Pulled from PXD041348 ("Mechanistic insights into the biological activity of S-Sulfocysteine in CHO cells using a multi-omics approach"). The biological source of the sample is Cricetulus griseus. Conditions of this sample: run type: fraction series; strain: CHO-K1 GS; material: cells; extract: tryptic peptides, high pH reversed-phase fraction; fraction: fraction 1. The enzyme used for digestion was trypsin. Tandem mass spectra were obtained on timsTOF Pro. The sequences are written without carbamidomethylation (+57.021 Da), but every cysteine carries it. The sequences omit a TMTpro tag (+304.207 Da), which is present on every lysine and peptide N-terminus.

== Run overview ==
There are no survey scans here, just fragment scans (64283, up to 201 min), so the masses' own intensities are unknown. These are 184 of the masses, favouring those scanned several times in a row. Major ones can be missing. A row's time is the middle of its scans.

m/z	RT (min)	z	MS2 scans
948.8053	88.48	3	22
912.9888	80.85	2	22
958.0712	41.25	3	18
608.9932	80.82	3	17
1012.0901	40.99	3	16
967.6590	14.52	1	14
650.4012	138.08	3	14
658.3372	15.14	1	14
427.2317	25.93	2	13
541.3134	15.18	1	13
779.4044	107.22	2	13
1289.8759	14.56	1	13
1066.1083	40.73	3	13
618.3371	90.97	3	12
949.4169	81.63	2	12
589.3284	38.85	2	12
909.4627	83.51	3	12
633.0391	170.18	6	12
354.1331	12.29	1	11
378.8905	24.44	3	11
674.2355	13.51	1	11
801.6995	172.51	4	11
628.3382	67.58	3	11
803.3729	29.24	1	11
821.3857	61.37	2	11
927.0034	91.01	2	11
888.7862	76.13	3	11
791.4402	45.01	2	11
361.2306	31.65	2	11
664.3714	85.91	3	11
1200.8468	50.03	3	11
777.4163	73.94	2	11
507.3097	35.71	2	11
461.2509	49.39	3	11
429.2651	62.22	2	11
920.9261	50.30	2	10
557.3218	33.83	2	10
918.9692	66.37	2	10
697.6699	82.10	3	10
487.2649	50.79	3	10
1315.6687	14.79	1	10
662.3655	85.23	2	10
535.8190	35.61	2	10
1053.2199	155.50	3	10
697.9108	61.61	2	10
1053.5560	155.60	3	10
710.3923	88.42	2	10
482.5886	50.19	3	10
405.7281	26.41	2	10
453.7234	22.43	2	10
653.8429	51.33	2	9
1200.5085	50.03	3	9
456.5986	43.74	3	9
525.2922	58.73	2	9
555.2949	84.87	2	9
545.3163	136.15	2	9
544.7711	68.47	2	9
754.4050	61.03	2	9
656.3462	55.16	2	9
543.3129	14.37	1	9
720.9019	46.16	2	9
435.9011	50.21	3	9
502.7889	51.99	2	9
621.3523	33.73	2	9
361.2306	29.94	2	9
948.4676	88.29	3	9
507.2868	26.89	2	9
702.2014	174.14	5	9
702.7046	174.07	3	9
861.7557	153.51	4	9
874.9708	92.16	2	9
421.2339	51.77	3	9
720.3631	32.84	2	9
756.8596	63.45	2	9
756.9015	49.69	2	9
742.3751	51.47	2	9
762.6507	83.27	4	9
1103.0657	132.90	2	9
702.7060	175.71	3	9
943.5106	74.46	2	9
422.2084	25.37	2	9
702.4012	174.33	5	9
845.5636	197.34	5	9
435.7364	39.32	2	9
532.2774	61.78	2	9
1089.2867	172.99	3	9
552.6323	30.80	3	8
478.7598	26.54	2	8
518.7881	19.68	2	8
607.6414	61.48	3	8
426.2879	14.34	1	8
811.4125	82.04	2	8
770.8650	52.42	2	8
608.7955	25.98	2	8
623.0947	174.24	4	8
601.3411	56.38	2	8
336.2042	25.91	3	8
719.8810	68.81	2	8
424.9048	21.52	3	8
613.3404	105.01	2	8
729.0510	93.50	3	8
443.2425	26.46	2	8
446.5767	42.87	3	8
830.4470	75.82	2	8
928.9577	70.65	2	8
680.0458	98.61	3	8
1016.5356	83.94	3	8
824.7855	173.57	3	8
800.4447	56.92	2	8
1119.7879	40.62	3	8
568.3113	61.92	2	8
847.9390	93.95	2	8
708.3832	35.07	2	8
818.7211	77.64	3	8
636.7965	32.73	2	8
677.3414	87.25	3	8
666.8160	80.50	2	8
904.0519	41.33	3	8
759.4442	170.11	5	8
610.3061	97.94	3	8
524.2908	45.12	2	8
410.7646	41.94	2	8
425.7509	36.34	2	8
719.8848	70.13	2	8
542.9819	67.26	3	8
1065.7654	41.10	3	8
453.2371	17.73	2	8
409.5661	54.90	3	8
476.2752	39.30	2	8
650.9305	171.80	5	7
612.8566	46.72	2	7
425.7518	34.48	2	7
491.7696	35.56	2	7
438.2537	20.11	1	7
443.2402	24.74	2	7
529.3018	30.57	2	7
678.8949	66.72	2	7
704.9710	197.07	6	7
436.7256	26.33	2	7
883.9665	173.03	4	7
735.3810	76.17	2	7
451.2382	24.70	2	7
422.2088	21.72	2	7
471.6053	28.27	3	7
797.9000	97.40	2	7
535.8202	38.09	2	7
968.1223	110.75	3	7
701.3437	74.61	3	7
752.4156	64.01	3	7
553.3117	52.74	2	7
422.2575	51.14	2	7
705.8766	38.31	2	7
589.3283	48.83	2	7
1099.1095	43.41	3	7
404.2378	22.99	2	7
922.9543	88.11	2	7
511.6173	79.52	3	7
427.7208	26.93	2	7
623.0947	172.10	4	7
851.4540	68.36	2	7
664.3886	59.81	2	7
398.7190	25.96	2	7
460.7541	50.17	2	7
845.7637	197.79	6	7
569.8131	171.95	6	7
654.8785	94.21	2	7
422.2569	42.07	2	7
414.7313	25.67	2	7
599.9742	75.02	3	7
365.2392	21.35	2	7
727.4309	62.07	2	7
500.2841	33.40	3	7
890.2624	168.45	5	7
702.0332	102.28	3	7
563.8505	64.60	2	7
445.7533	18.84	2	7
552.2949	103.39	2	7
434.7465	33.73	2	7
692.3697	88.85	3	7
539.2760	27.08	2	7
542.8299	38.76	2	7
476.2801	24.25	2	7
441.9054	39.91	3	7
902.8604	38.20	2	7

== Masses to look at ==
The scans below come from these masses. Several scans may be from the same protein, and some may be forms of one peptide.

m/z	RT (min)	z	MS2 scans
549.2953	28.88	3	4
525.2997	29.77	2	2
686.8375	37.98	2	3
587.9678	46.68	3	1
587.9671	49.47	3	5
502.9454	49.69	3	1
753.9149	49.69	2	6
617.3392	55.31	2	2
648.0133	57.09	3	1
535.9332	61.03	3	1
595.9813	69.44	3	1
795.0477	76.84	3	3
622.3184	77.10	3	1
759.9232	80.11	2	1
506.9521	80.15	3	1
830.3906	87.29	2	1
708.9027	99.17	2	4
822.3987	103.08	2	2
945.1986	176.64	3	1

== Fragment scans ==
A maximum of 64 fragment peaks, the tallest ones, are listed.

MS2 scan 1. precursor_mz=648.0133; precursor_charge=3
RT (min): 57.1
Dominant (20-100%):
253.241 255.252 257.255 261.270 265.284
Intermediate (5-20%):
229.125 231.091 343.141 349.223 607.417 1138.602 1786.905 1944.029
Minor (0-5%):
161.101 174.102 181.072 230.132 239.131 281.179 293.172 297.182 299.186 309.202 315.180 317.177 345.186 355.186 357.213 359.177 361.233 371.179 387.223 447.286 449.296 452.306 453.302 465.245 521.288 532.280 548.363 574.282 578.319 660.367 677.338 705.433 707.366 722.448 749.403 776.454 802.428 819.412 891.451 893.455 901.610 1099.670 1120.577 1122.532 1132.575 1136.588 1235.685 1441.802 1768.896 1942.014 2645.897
Peak identities: b1 = 465.245, b2 = 578.319, y2 = 607.417, y3-NH3 = 705.433, b3 = 707.366, y3 = 722.448, y8 = 1235.685, p = 1942.014
Proposed sequence: CIEENNGVDKR [low]; or CLEENNGVDKR [very low]
Leucine and isoleucine cannot be told apart here.
Protein: Amino acid transporter (I79_003849, G3H125)

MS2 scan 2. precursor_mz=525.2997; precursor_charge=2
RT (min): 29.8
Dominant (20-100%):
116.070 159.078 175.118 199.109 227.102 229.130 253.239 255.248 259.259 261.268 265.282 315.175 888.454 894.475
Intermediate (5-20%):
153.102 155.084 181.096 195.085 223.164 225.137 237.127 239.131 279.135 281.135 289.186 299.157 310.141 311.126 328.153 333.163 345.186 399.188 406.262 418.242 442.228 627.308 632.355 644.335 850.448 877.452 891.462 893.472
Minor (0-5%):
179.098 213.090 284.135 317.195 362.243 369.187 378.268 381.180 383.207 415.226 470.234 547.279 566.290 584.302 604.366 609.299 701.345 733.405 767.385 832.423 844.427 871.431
Peak identities: y1 = 175.118, y2-NH3 = 229.130, y3 = 317.195, a1 = 378.268, b1 = 406.262, y4 = 418.242, y5 = 547.279, a3 = 604.366, y6-NH3 = 627.308, b3 = 632.355, y6 = 644.335, b4 = 733.405
Proposed sequence: TPETAAR [high]
Protein: Amino acid transporter (I79_003849, G3H125)

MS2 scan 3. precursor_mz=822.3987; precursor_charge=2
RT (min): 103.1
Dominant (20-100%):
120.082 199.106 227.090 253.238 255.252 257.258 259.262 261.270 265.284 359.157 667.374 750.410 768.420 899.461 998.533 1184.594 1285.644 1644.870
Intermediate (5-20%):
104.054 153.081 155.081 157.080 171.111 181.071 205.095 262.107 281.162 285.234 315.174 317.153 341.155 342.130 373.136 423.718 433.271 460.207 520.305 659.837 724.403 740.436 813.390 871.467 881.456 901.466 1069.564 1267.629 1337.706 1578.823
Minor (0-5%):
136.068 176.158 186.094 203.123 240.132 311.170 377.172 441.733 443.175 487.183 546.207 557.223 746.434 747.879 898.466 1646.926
Peak identities: Imm-M = 104.054, Imm-F = 120.082, internal VA = 171.111, internal TP = 199.106, y2 = 262.107, y3-NH3 = 342.130, y3 = 359.157, b1 = 433.271, y4-NH3 = 443.175, y4 = 460.207, b2 = 520.305, y5-H2O = 557.223, b3 = 667.374, b4-H2O = 750.410, b4 = 768.420, p-H2O++ = 813.390, a5 = 871.467, b5-H2O = 881.456, b5 = 899.461, b6 = 998.533, b7 = 1069.564, b8 = 1184.594, b9-H2O = 1267.629, b9 = 1285.644
Proposed sequence: QSFTMVADTPEN [very high]
Protein: LIM and SH3 domain protein 1 (Lasp1, A0A3L7HCL7)

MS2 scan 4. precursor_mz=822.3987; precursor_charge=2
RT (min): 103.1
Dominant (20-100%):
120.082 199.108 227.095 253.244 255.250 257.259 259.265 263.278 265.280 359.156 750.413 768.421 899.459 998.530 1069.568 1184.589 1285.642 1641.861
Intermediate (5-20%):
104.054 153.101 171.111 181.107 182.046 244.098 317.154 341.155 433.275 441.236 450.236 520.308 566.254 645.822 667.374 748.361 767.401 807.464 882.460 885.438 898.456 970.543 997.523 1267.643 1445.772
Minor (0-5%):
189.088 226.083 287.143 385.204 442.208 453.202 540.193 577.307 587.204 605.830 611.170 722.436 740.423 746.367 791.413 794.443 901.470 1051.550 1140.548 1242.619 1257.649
Same precursor as scan 3 and at about the same time. Recurring here: scan 3's b3, b4, b5, b6, b7, b8, b9 and y3.
Peak identities: Imm-M = 104.054, Imm-F = 120.082, y3 = 359.156, b1 = 433.275, b2 = 520.308, b3 = 667.374, a4 = 740.423, b4-H2O = 750.413, b4 = 768.421, b5 = 899.459, b6 = 998.530, b7-H2O = 1051.550, b7 = 1069.568, b8 = 1184.589, a9 = 1257.649, b9 = 1285.642
Proposed sequence: QSFTMVADTPEN [very high]
Protein: LIM and SH3 domain protein 1 (Lasp1, A0A3L7HCL7)

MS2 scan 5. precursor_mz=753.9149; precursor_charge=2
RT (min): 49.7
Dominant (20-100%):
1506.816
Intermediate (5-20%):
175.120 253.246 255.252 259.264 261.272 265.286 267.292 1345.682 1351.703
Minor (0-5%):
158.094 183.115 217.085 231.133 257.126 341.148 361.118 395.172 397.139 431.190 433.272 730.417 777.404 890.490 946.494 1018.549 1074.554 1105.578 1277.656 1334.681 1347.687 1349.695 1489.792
Peak identities: y1-NH3 = 158.094, y1 = 175.120, b1 = 433.272, y6 = 730.417, b4 = 777.404, b5 = 890.490, y8 = 946.494, b6 = 1018.549, y9 = 1074.554, b7 = 1105.578, p = 1506.816
Proposed sequence: QQSELQSQVR [high]
Protein: LIM and SH3 domain protein 1 (Lasp1, A0A3L7HCL7)

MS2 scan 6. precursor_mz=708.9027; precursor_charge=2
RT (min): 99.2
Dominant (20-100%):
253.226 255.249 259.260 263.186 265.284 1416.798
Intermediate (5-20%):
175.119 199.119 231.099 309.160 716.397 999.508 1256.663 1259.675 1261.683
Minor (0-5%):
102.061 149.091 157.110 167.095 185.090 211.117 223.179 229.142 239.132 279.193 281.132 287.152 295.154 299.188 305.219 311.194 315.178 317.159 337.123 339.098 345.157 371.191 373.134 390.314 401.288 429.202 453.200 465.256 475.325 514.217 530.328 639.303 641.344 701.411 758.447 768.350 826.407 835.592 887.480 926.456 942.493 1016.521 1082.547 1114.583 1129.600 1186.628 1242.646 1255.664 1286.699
Peak identities: y1-H2O = 157.110, y1 = 175.119, y3 = 401.288, b2 = 475.325, y4 = 530.328, b4 = 701.411, y6 = 716.397, b5 = 758.447, b6 = 887.480, y8 = 942.493, y9 = 999.508, b7 = 1016.521, b8 = 1129.600, p = 1416.798
Proposed sequence: LGPEGEELIR [high]
Protein: Amino acid transporter (I79_003849, G3H125)

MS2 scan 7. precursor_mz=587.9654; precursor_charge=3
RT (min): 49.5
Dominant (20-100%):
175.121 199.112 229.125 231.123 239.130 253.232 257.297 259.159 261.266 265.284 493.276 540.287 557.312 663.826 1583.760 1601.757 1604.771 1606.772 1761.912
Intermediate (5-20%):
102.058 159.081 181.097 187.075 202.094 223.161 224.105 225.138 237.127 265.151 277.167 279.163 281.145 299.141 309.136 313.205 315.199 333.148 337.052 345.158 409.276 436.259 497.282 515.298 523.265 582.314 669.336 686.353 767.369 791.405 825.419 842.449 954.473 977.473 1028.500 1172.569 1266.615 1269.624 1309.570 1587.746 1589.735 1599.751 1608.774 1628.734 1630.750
Peak identities: y1 = 175.121, y4++ = 279.163, b1 = 436.259, b2 = 493.276, y4-NH3 = 540.287, y4 = 557.312, y13++ = 663.826, y5-NH3 = 669.336, y5 = 686.353, b6 = 791.405, y7-NH3 = 825.419, y7 = 842.449, y8-NH3 = 954.473, b8 = 977.473, y9 = 1028.500, y11 = 1172.569, y12 = 1269.624, b13 = 1587.746
Proposed sequence: MGPSGGEGVEPERR [very high]
Protein: LIM and SH3 domain protein 1 (Lasp1, A0A3L7HCL7)

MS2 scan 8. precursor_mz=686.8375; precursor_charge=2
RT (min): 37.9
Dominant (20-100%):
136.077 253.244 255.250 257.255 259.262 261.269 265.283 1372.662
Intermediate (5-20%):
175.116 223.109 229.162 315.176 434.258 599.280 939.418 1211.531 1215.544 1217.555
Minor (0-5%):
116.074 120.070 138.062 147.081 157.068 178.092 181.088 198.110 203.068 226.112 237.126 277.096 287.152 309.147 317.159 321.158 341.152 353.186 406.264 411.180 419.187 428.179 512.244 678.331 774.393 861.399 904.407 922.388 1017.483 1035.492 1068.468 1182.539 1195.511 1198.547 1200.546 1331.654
Peak identities: Imm-Y = 136.077, y1 = 175.116, y2-NH3 = 321.158, a1 = 406.264, b1 = 434.258, y4 = 512.244, y5 = 599.280, p-NH3++ = 678.331, b4 = 774.393, y8-NH3 = 922.388, y8 = 939.418, b7-H2O = 1017.483, b7 = 1035.492, b8 = 1198.547, p = 1372.662
Proposed sequence: EPQDSSSYR [very high]
Protein: LIM and SH3 domain protein 1 (Lasp1, A0A3L7HCL7)

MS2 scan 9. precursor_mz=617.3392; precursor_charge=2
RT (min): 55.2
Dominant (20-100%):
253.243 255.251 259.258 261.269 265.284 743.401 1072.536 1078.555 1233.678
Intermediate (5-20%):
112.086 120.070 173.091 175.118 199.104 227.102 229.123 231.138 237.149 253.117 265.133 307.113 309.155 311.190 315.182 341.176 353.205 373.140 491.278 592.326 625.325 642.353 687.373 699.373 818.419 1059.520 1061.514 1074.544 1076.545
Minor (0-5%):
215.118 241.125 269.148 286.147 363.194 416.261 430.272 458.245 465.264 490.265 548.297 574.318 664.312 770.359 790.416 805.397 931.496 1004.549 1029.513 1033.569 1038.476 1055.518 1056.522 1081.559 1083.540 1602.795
Peak identities: Imm-R-NH3 = 112.086, y1 = 175.118, y2-NH3 = 286.147, y6-H2O++ = 363.194, y3 = 416.261, b2 = 491.278, b3-H2O = 574.318, b3 = 592.326, y5-NH3 = 625.325, y5 = 642.353, y6 = 743.401, b5 = 818.419, b6 = 931.496, p = 1233.678
Proposed sequence: ADTPELQR [moderate]
Protein: LIM and SH3 domain protein 1 (Lasp1, A0A3L7HCL7), if the peptide is right

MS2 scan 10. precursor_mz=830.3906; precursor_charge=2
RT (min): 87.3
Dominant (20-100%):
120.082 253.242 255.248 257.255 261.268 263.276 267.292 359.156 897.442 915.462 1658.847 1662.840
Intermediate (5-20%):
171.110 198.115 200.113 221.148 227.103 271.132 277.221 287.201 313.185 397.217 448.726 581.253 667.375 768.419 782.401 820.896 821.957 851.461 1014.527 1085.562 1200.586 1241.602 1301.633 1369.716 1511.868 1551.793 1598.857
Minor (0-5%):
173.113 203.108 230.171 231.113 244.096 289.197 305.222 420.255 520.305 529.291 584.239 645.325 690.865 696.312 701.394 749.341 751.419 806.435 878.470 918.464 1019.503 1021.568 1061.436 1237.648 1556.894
Against scan 3, this peptide measures about 15.98 Da heavier. Recurring here: that scan's b2, b3, b4 and y3. Moved by the same mass: scan 3's b5 to 915.462, b6 to 1014.527, b7 to 1085.562, b8 to 1200.586, b9 to 1301.633.
Peak identities: Imm-F = 120.082, y2-H2O = 244.096, y3 = 359.156, b2 = 520.305, b3 = 667.375, b4 = 768.419, b5-CH4SO = 851.461, b5-H2O = 897.442, b5 = 915.462, b6 = 1014.527, b7-CH4SO = 1021.568, b7 = 1085.562, b8 = 1200.586, b9 = 1301.633
Proposed sequence: QSFTM[+15.9949]VADTPEN [very high]
Protein: LIM and SH3 domain protein 1 (Lasp1, A0A3L7HCL7)

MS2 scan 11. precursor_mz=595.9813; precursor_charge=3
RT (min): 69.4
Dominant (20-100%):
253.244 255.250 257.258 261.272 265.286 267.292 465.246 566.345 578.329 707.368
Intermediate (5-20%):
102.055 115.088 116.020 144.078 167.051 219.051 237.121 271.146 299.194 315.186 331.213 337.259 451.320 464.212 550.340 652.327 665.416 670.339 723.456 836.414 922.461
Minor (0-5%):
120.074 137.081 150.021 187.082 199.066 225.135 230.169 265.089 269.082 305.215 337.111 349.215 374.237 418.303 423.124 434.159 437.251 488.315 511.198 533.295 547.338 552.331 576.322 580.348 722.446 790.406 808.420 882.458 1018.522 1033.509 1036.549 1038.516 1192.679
Peak identities: Imm-E = 102.055, tag ion = 305.215, a1 = 437.251, y1 = 451.320, b1 = 465.246, a2 = 550.340, y2 = 566.345, b2 = 578.329, y3 = 665.416, b3 = 707.368, a4 = 808.420, b4 = 836.414
Proposed sequence: CIEENNGVDK [low]; or CLEENNGVDK [very low]
Leucine and isoleucine cannot be told apart here.
Protein: Amino acid transporter (I79_003849, G3H125)

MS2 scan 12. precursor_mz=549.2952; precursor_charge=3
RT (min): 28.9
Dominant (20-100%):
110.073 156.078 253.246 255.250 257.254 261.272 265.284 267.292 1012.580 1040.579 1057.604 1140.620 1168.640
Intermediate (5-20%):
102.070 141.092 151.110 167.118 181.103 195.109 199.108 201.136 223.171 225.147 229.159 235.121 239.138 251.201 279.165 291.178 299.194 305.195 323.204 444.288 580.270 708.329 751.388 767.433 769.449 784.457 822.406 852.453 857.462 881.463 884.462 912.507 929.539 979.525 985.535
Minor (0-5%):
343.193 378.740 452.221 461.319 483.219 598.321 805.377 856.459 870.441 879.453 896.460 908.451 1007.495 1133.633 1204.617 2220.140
Peak identities: Imm-H = 110.073, y1 = 156.078, y2-H2O = 235.121, b1 = 461.319, internal PEQQ = 483.219, internal PPEQQ = 580.270, internal PPEQQQ = 708.329, b4-NH3 = 767.433, b4 = 784.457, b5 = 912.507, a6 = 1012.580, b6 = 1040.579, b7 = 1168.640
Proposed sequence: RPPEQQQPQPH [very high]
Protein: LIM and SH3 domain protein 1 (Lasp1, A0A3L7HCL7)

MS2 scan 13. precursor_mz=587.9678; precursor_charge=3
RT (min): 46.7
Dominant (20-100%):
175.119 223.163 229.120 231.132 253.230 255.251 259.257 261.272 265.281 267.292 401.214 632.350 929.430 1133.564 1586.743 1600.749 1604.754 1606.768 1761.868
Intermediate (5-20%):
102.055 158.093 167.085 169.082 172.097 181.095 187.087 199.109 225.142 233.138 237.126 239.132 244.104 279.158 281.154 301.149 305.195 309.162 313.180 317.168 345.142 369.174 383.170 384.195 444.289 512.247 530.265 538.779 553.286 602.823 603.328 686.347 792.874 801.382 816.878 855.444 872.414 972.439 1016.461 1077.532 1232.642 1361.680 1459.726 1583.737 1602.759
Peak identities: Imm-E = 102.055, y1-NH3 = 158.093, y1 = 175.119, y3-NH3 = 384.195, y3 = 401.214, y4-H2O = 512.247, y4 = 530.265, b8++ = 538.779, b3-NH3 = 632.350, y6 = 686.347, y8 = 872.414, y9 = 929.430, y10 = 1016.461, b9 = 1133.564, b10 = 1232.642, b11 = 1361.680
Proposed sequence: RMGPSGGEGVEPER [very high]
Protein: LIM and SH3 domain protein 1 (Lasp1, A0A3L7HCL7)

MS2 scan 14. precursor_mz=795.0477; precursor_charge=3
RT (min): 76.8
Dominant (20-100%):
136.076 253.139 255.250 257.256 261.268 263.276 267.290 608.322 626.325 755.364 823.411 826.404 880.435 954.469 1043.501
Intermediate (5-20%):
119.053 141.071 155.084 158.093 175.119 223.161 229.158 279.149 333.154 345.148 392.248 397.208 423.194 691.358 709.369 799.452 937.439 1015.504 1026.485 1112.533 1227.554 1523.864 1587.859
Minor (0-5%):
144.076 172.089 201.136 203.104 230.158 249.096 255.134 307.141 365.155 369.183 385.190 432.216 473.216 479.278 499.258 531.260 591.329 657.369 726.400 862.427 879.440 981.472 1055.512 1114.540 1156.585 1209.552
Peak identities: Imm-Y = 136.076, y1-NH3 = 158.093, y1 = 175.119, y7-H2O++ = 369.183, b1 = 392.248, b2 = 479.278, b3 = 608.322, y6 = 626.325, b4-H2O = 691.358, b4 = 709.369, y7 = 755.364, b5 = 823.411, y8 = 826.404, b6-H2O = 862.427, b6 = 880.435, y9-NH3 = 937.439, y9 = 954.469, a7 = 1015.504, b7 = 1043.501, y10 = 1055.512, y11 = 1112.533, b8 = 1156.585, y12-H2O = 1209.552, y12 = 1227.554
Proposed sequence: SSETNGYLDGTQAEPEAGPR [very high]
Protein: Amino acid transporter (I79_003849, G3H125)

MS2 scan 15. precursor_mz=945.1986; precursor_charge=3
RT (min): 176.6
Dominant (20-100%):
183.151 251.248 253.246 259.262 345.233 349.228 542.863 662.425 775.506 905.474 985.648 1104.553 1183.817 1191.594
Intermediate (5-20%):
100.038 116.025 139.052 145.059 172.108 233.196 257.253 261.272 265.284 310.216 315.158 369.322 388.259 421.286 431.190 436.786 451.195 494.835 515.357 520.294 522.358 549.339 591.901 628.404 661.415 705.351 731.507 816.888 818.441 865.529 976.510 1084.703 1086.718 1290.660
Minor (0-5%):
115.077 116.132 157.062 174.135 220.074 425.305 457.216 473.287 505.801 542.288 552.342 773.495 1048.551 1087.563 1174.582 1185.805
Peak identities: internal SG = 145.059, b2 = 549.339, b3 = 662.425, y7 = 705.351, b4 = 775.506, y17-H2O++ = 816.888, y8 = 818.441, y9 = 905.474, y10 = 976.510, b6 = 985.648, b7 = 1084.703, y12 = 1104.553, y13-NH3 = 1174.582, y13 = 1191.594, y14 = 1290.660
Proposed sequence: MIILPLVVCSLVSGAASLDASSLGR [very high]
Protein: Amino acid transporter (I79_003849, G3H125)

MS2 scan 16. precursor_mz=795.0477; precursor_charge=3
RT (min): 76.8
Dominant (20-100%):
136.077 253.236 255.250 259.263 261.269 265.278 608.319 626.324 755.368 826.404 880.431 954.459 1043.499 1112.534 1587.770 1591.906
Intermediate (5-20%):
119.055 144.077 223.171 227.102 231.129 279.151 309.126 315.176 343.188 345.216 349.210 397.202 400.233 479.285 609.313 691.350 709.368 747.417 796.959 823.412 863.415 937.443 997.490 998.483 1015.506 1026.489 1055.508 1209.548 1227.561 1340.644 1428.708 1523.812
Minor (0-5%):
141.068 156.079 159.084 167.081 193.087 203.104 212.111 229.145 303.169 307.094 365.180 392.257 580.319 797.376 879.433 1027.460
Same precursor as scan 14 and at about the same time. Recurring here: that scan's b7, y6, y7, y8, y9, y10, y11 and y12.
Peak identities: Imm-Y = 136.077, internal EP = 227.102, y4 = 400.233, b2 = 479.285, a3 = 580.319, b3 = 608.319, y6 = 626.324, b4-H2O = 691.350, b4 = 709.368, y7 = 755.368, b5 = 823.412, y8 = 826.404, b6-NH3 = 863.415, b6 = 880.431, y9-NH3 = 937.443, y9 = 954.459, a7 = 1015.506, b7 = 1043.499, y10 = 1055.508, y11 = 1112.534, y12-H2O = 1209.548, y12 = 1227.561, y13 = 1340.644
Proposed sequence: SSETNGYLDGTQAEPEAGPR [very high]
Protein: Amino acid transporter (I79_003849, G3H125)

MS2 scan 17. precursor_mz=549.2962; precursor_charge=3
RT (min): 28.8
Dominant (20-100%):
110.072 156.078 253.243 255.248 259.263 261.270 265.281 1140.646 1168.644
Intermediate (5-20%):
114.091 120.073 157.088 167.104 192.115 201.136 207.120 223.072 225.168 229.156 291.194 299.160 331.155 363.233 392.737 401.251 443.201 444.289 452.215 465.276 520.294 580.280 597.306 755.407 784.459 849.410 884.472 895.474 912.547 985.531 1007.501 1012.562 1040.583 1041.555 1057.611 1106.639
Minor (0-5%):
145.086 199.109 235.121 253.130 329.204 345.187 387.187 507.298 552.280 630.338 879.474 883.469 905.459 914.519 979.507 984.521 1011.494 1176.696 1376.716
Same precursor as scan 12 and at about the same time. Shared peaks include that scan's b4, b6, b7 and y1.
Peak identities: Imm-H = 110.072, y1 = 156.078, y2-H2O = 235.121, y2 = 253.130, b4++ = 392.737, internal PPEQ = 452.215, b4 = 784.459, b6 = 1040.583, a7 = 1140.646, b7 = 1168.644, b9-NH3 = 1376.716
Proposed sequence: RPPEQQQPQPH [high]
Protein: LIM and SH3 domain protein 1 (Lasp1, A0A3L7HCL7)

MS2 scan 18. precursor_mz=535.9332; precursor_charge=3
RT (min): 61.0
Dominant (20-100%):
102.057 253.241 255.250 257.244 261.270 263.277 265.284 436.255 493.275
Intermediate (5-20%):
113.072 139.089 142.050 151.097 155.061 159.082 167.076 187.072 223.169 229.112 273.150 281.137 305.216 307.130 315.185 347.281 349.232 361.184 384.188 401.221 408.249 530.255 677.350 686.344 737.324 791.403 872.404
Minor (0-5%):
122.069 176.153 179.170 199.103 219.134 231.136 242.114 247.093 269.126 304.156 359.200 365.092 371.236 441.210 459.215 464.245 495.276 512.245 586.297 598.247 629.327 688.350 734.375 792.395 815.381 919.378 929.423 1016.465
Compared with scan 7, this peptide measures about 156.10 Da lighter. The peaks in common include scan 7's b1, b2 and b6. Shifted by that mass: scan 7's y4 to 401.221 (y3 here), y5 to 530.255 (y4 here), y7 to 686.344 (y6 here), y9 to 872.404 (y8 here), y11 to 1016.465 (y10 here).
Peak identities: y2 = 304.156, tag ion = 305.216, y3-NH3 = 384.188, y3 = 401.221, b1 = 436.255, b2 = 493.275, y4-H2O = 512.245, y4 = 530.255, y5 = 629.327, b4 = 677.350, y6 = 686.344, b5 = 734.375, b6 = 791.403, y7 = 815.381, y8 = 872.404, y9 = 929.423, y10 = 1016.465
Proposed sequence: MGPSGGEGVEPER [very high]
Protein: LIM and SH3 domain protein 1 (Lasp1, A0A3L7HCL7)

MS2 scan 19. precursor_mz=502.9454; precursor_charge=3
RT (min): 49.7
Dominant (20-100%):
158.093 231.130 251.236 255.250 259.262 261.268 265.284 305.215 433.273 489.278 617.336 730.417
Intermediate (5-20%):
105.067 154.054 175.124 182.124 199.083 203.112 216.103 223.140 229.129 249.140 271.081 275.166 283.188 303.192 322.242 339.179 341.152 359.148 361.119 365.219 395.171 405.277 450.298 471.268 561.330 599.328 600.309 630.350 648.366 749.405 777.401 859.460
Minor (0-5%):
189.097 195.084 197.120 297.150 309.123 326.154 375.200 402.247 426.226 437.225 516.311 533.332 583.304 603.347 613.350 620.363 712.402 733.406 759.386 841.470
Same neutral mass as scan 5, at another charge and at about the same time. Shared peaks include scan 5's b1, b4 and y6.
Peak identities: y1-NH3 = 158.093, tag ion = 305.215, y3 = 402.247, a1 = 405.277, b1 = 433.273, y4-H2O = 471.268, y4 = 489.278, a2 = 533.332, b2 = 561.330, y5-H2O = 599.328, y5-NH3 = 600.309, y5 = 617.336, a3 = 620.363, b3-H2O = 630.350, b3 = 648.366, y6-H2O = 712.402, y6 = 730.417, b4-H2O = 759.386, b4 = 777.401, y7 = 859.460
Proposed sequence: QQSELQSQVR [very high]
Protein: LIM and SH3 domain protein 1 (Lasp1, A0A3L7HCL7)

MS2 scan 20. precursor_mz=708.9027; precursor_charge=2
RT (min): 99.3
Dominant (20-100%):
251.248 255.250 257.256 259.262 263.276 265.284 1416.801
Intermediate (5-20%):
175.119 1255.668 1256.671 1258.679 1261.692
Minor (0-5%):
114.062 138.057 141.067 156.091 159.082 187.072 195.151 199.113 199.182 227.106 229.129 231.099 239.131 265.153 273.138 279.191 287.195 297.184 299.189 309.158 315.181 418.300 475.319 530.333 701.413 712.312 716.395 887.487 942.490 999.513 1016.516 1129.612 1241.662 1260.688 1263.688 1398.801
Same precursor as scan 6 and at about the same time. Shared peaks include that scan's b6, b7, b8, y1, y4, y6, y8 and y9.
Peak identities: y1 = 175.119, b1 = 418.300, b2 = 475.319, y4 = 530.333, b4 = 701.413, y6 = 716.395, b6 = 887.487, y8 = 942.490, y9 = 999.513, b7 = 1016.516, b8 = 1129.612, p = 1416.801
Proposed sequence: LGPEGEELIR [high]
Protein: Amino acid transporter (I79_003849, G3H125)

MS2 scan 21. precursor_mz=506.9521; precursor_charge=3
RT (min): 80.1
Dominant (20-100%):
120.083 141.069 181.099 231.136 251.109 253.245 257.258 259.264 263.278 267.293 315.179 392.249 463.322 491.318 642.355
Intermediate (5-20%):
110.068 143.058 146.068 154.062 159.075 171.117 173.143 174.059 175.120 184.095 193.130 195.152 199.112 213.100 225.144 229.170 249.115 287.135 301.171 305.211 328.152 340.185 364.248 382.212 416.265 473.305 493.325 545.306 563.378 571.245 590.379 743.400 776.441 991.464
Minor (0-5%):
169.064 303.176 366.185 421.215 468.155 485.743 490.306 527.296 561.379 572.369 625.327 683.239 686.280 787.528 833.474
Peak identities: y1 = 175.120, y2 = 303.176, internal TPE = 328.152, internal PEL = 340.185, a1 = 364.248, b1 = 392.249, y3 = 416.265, a2 = 463.322, b2-H2O = 473.305, b2 = 491.318, y4-H2O = 527.296, y4 = 545.306, b3-H2O = 572.369, b3 = 590.379, y5-NH3 = 625.327, y5 = 642.355, y6 = 743.400, b5 = 776.441
Proposed sequence: SVVADTPELQR [very high]
Protein: LIM and SH3 domain protein 1 (Lasp1, A0A3L7HCL7)

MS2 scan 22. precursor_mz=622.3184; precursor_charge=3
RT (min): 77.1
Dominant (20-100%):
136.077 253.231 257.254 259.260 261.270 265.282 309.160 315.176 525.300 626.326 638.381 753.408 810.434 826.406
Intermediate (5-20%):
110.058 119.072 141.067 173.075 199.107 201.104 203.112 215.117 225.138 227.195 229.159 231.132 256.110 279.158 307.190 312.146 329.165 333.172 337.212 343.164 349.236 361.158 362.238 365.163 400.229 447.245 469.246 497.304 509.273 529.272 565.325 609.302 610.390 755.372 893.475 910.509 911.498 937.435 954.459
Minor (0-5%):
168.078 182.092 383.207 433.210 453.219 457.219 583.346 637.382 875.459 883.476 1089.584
Relative to scan 14, this peptide measures about 518.19 Da lighter. Shared peaks include that scan's y6, y7, y8 and y9. Shifted by that mass: scan 14's b6 to 362.238 (b1 here), b7 to 525.300 (b2 here).
Peak identities: Imm-Y = 136.077, b1 = 362.238, y4-NH3 = 383.207, y4 = 400.229, a2 = 497.304, b2 = 525.300, y5 = 529.272, y6-NH3 = 609.302, a3 = 610.390, y6 = 626.326, b3 = 638.381, b4 = 753.408, y7 = 755.372, b5 = 810.434, y8 = 826.406, b6-H2O = 893.475, y9-NH3 = 937.435, y9 = 954.459
Proposed sequence: GYLDGTQAEPEAGPR [very high]
Protein: Amino acid transporter (I79_003849, G3H125)

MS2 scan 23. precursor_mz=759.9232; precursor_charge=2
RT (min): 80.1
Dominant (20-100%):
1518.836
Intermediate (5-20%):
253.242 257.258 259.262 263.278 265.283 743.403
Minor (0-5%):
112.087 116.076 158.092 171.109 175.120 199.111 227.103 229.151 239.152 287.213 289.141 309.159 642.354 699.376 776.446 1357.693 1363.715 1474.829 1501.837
Same neutral mass as scan 21, at another charge and at about the same time. Recurring here: that scan's b5, y1, y5 and y6.
Peak identities: Imm-R-NH3 = 112.087, y1-NH3 = 158.092, y1 = 175.120, y5 = 642.354, y6 = 743.403, b5 = 776.446, p = 1518.836
Proposed sequence: SVVADTPELQR [high]
Protein: LIM and SH3 domain protein 1 (Lasp1, A0A3L7HCL7)

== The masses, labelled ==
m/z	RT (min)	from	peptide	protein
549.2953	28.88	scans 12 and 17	RPPEQQQPQPH	Lasp1
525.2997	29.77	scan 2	TPETAAR	Amino acid transporter (G3H125)
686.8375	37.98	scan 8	EPQDSSSYR	Lasp1
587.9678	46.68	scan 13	RMGPSGGEGVEPER	Lasp1
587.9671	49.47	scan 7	MGPSGGEGVEPERR	Lasp1
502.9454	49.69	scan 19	QQSELQSQVR	Lasp1
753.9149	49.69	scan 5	QQSELQSQVR	Lasp1
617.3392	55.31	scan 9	ADTPELQR (uncertain)	Lasp1, if the peptide is right
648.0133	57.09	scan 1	CIEENNGVDKR (I or L uncertain)	Amino acid transporter (G3H125)
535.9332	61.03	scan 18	MGPSGGEGVEPER	Lasp1
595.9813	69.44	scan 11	CIEENNGVDK (I or L uncertain)	Amino acid transporter (G3H125)
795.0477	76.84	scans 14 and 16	SSETNGYLDGTQAEPEAGPR	Amino acid transporter (G3H125)
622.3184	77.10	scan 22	GYLDGTQAEPEAGPR	Amino acid transporter (G3H125)
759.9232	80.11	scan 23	SVVADTPELQR	Lasp1
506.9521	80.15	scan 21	SVVADTPELQR	Lasp1
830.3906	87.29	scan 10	QSFTM[+15.9949]VADTPEN	Lasp1
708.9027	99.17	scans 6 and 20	LGPEGEELIR	Amino acid transporter (G3H125)
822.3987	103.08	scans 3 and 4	QSFTMVADTPEN	Lasp1
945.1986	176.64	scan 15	MIILPLVVCSLVSGAASLDASSLGR	Amino acid transporter (G3H125)

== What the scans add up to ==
- Scans 1, 2, 6, 11, 14, 15, 16, 20 and 22: 7 peptides of Amino acid transporter (I79_003849, G3H125). These scans cover residues 4-30, 88-112, 240-249 and 355-365 of its 532 residues.
- Scans 3, 4, 5, 7, 8, 10, 12, 13, 17, 18, 19, 21 and 23: 8 peptides of LIM and SH3 domain protein 1 (Lasp1, A0A3L7HCL7). These scans cover residues 60-71, 76-85, 99-109 and 130-164 of its 263 residues. Scan 9 may belong here too.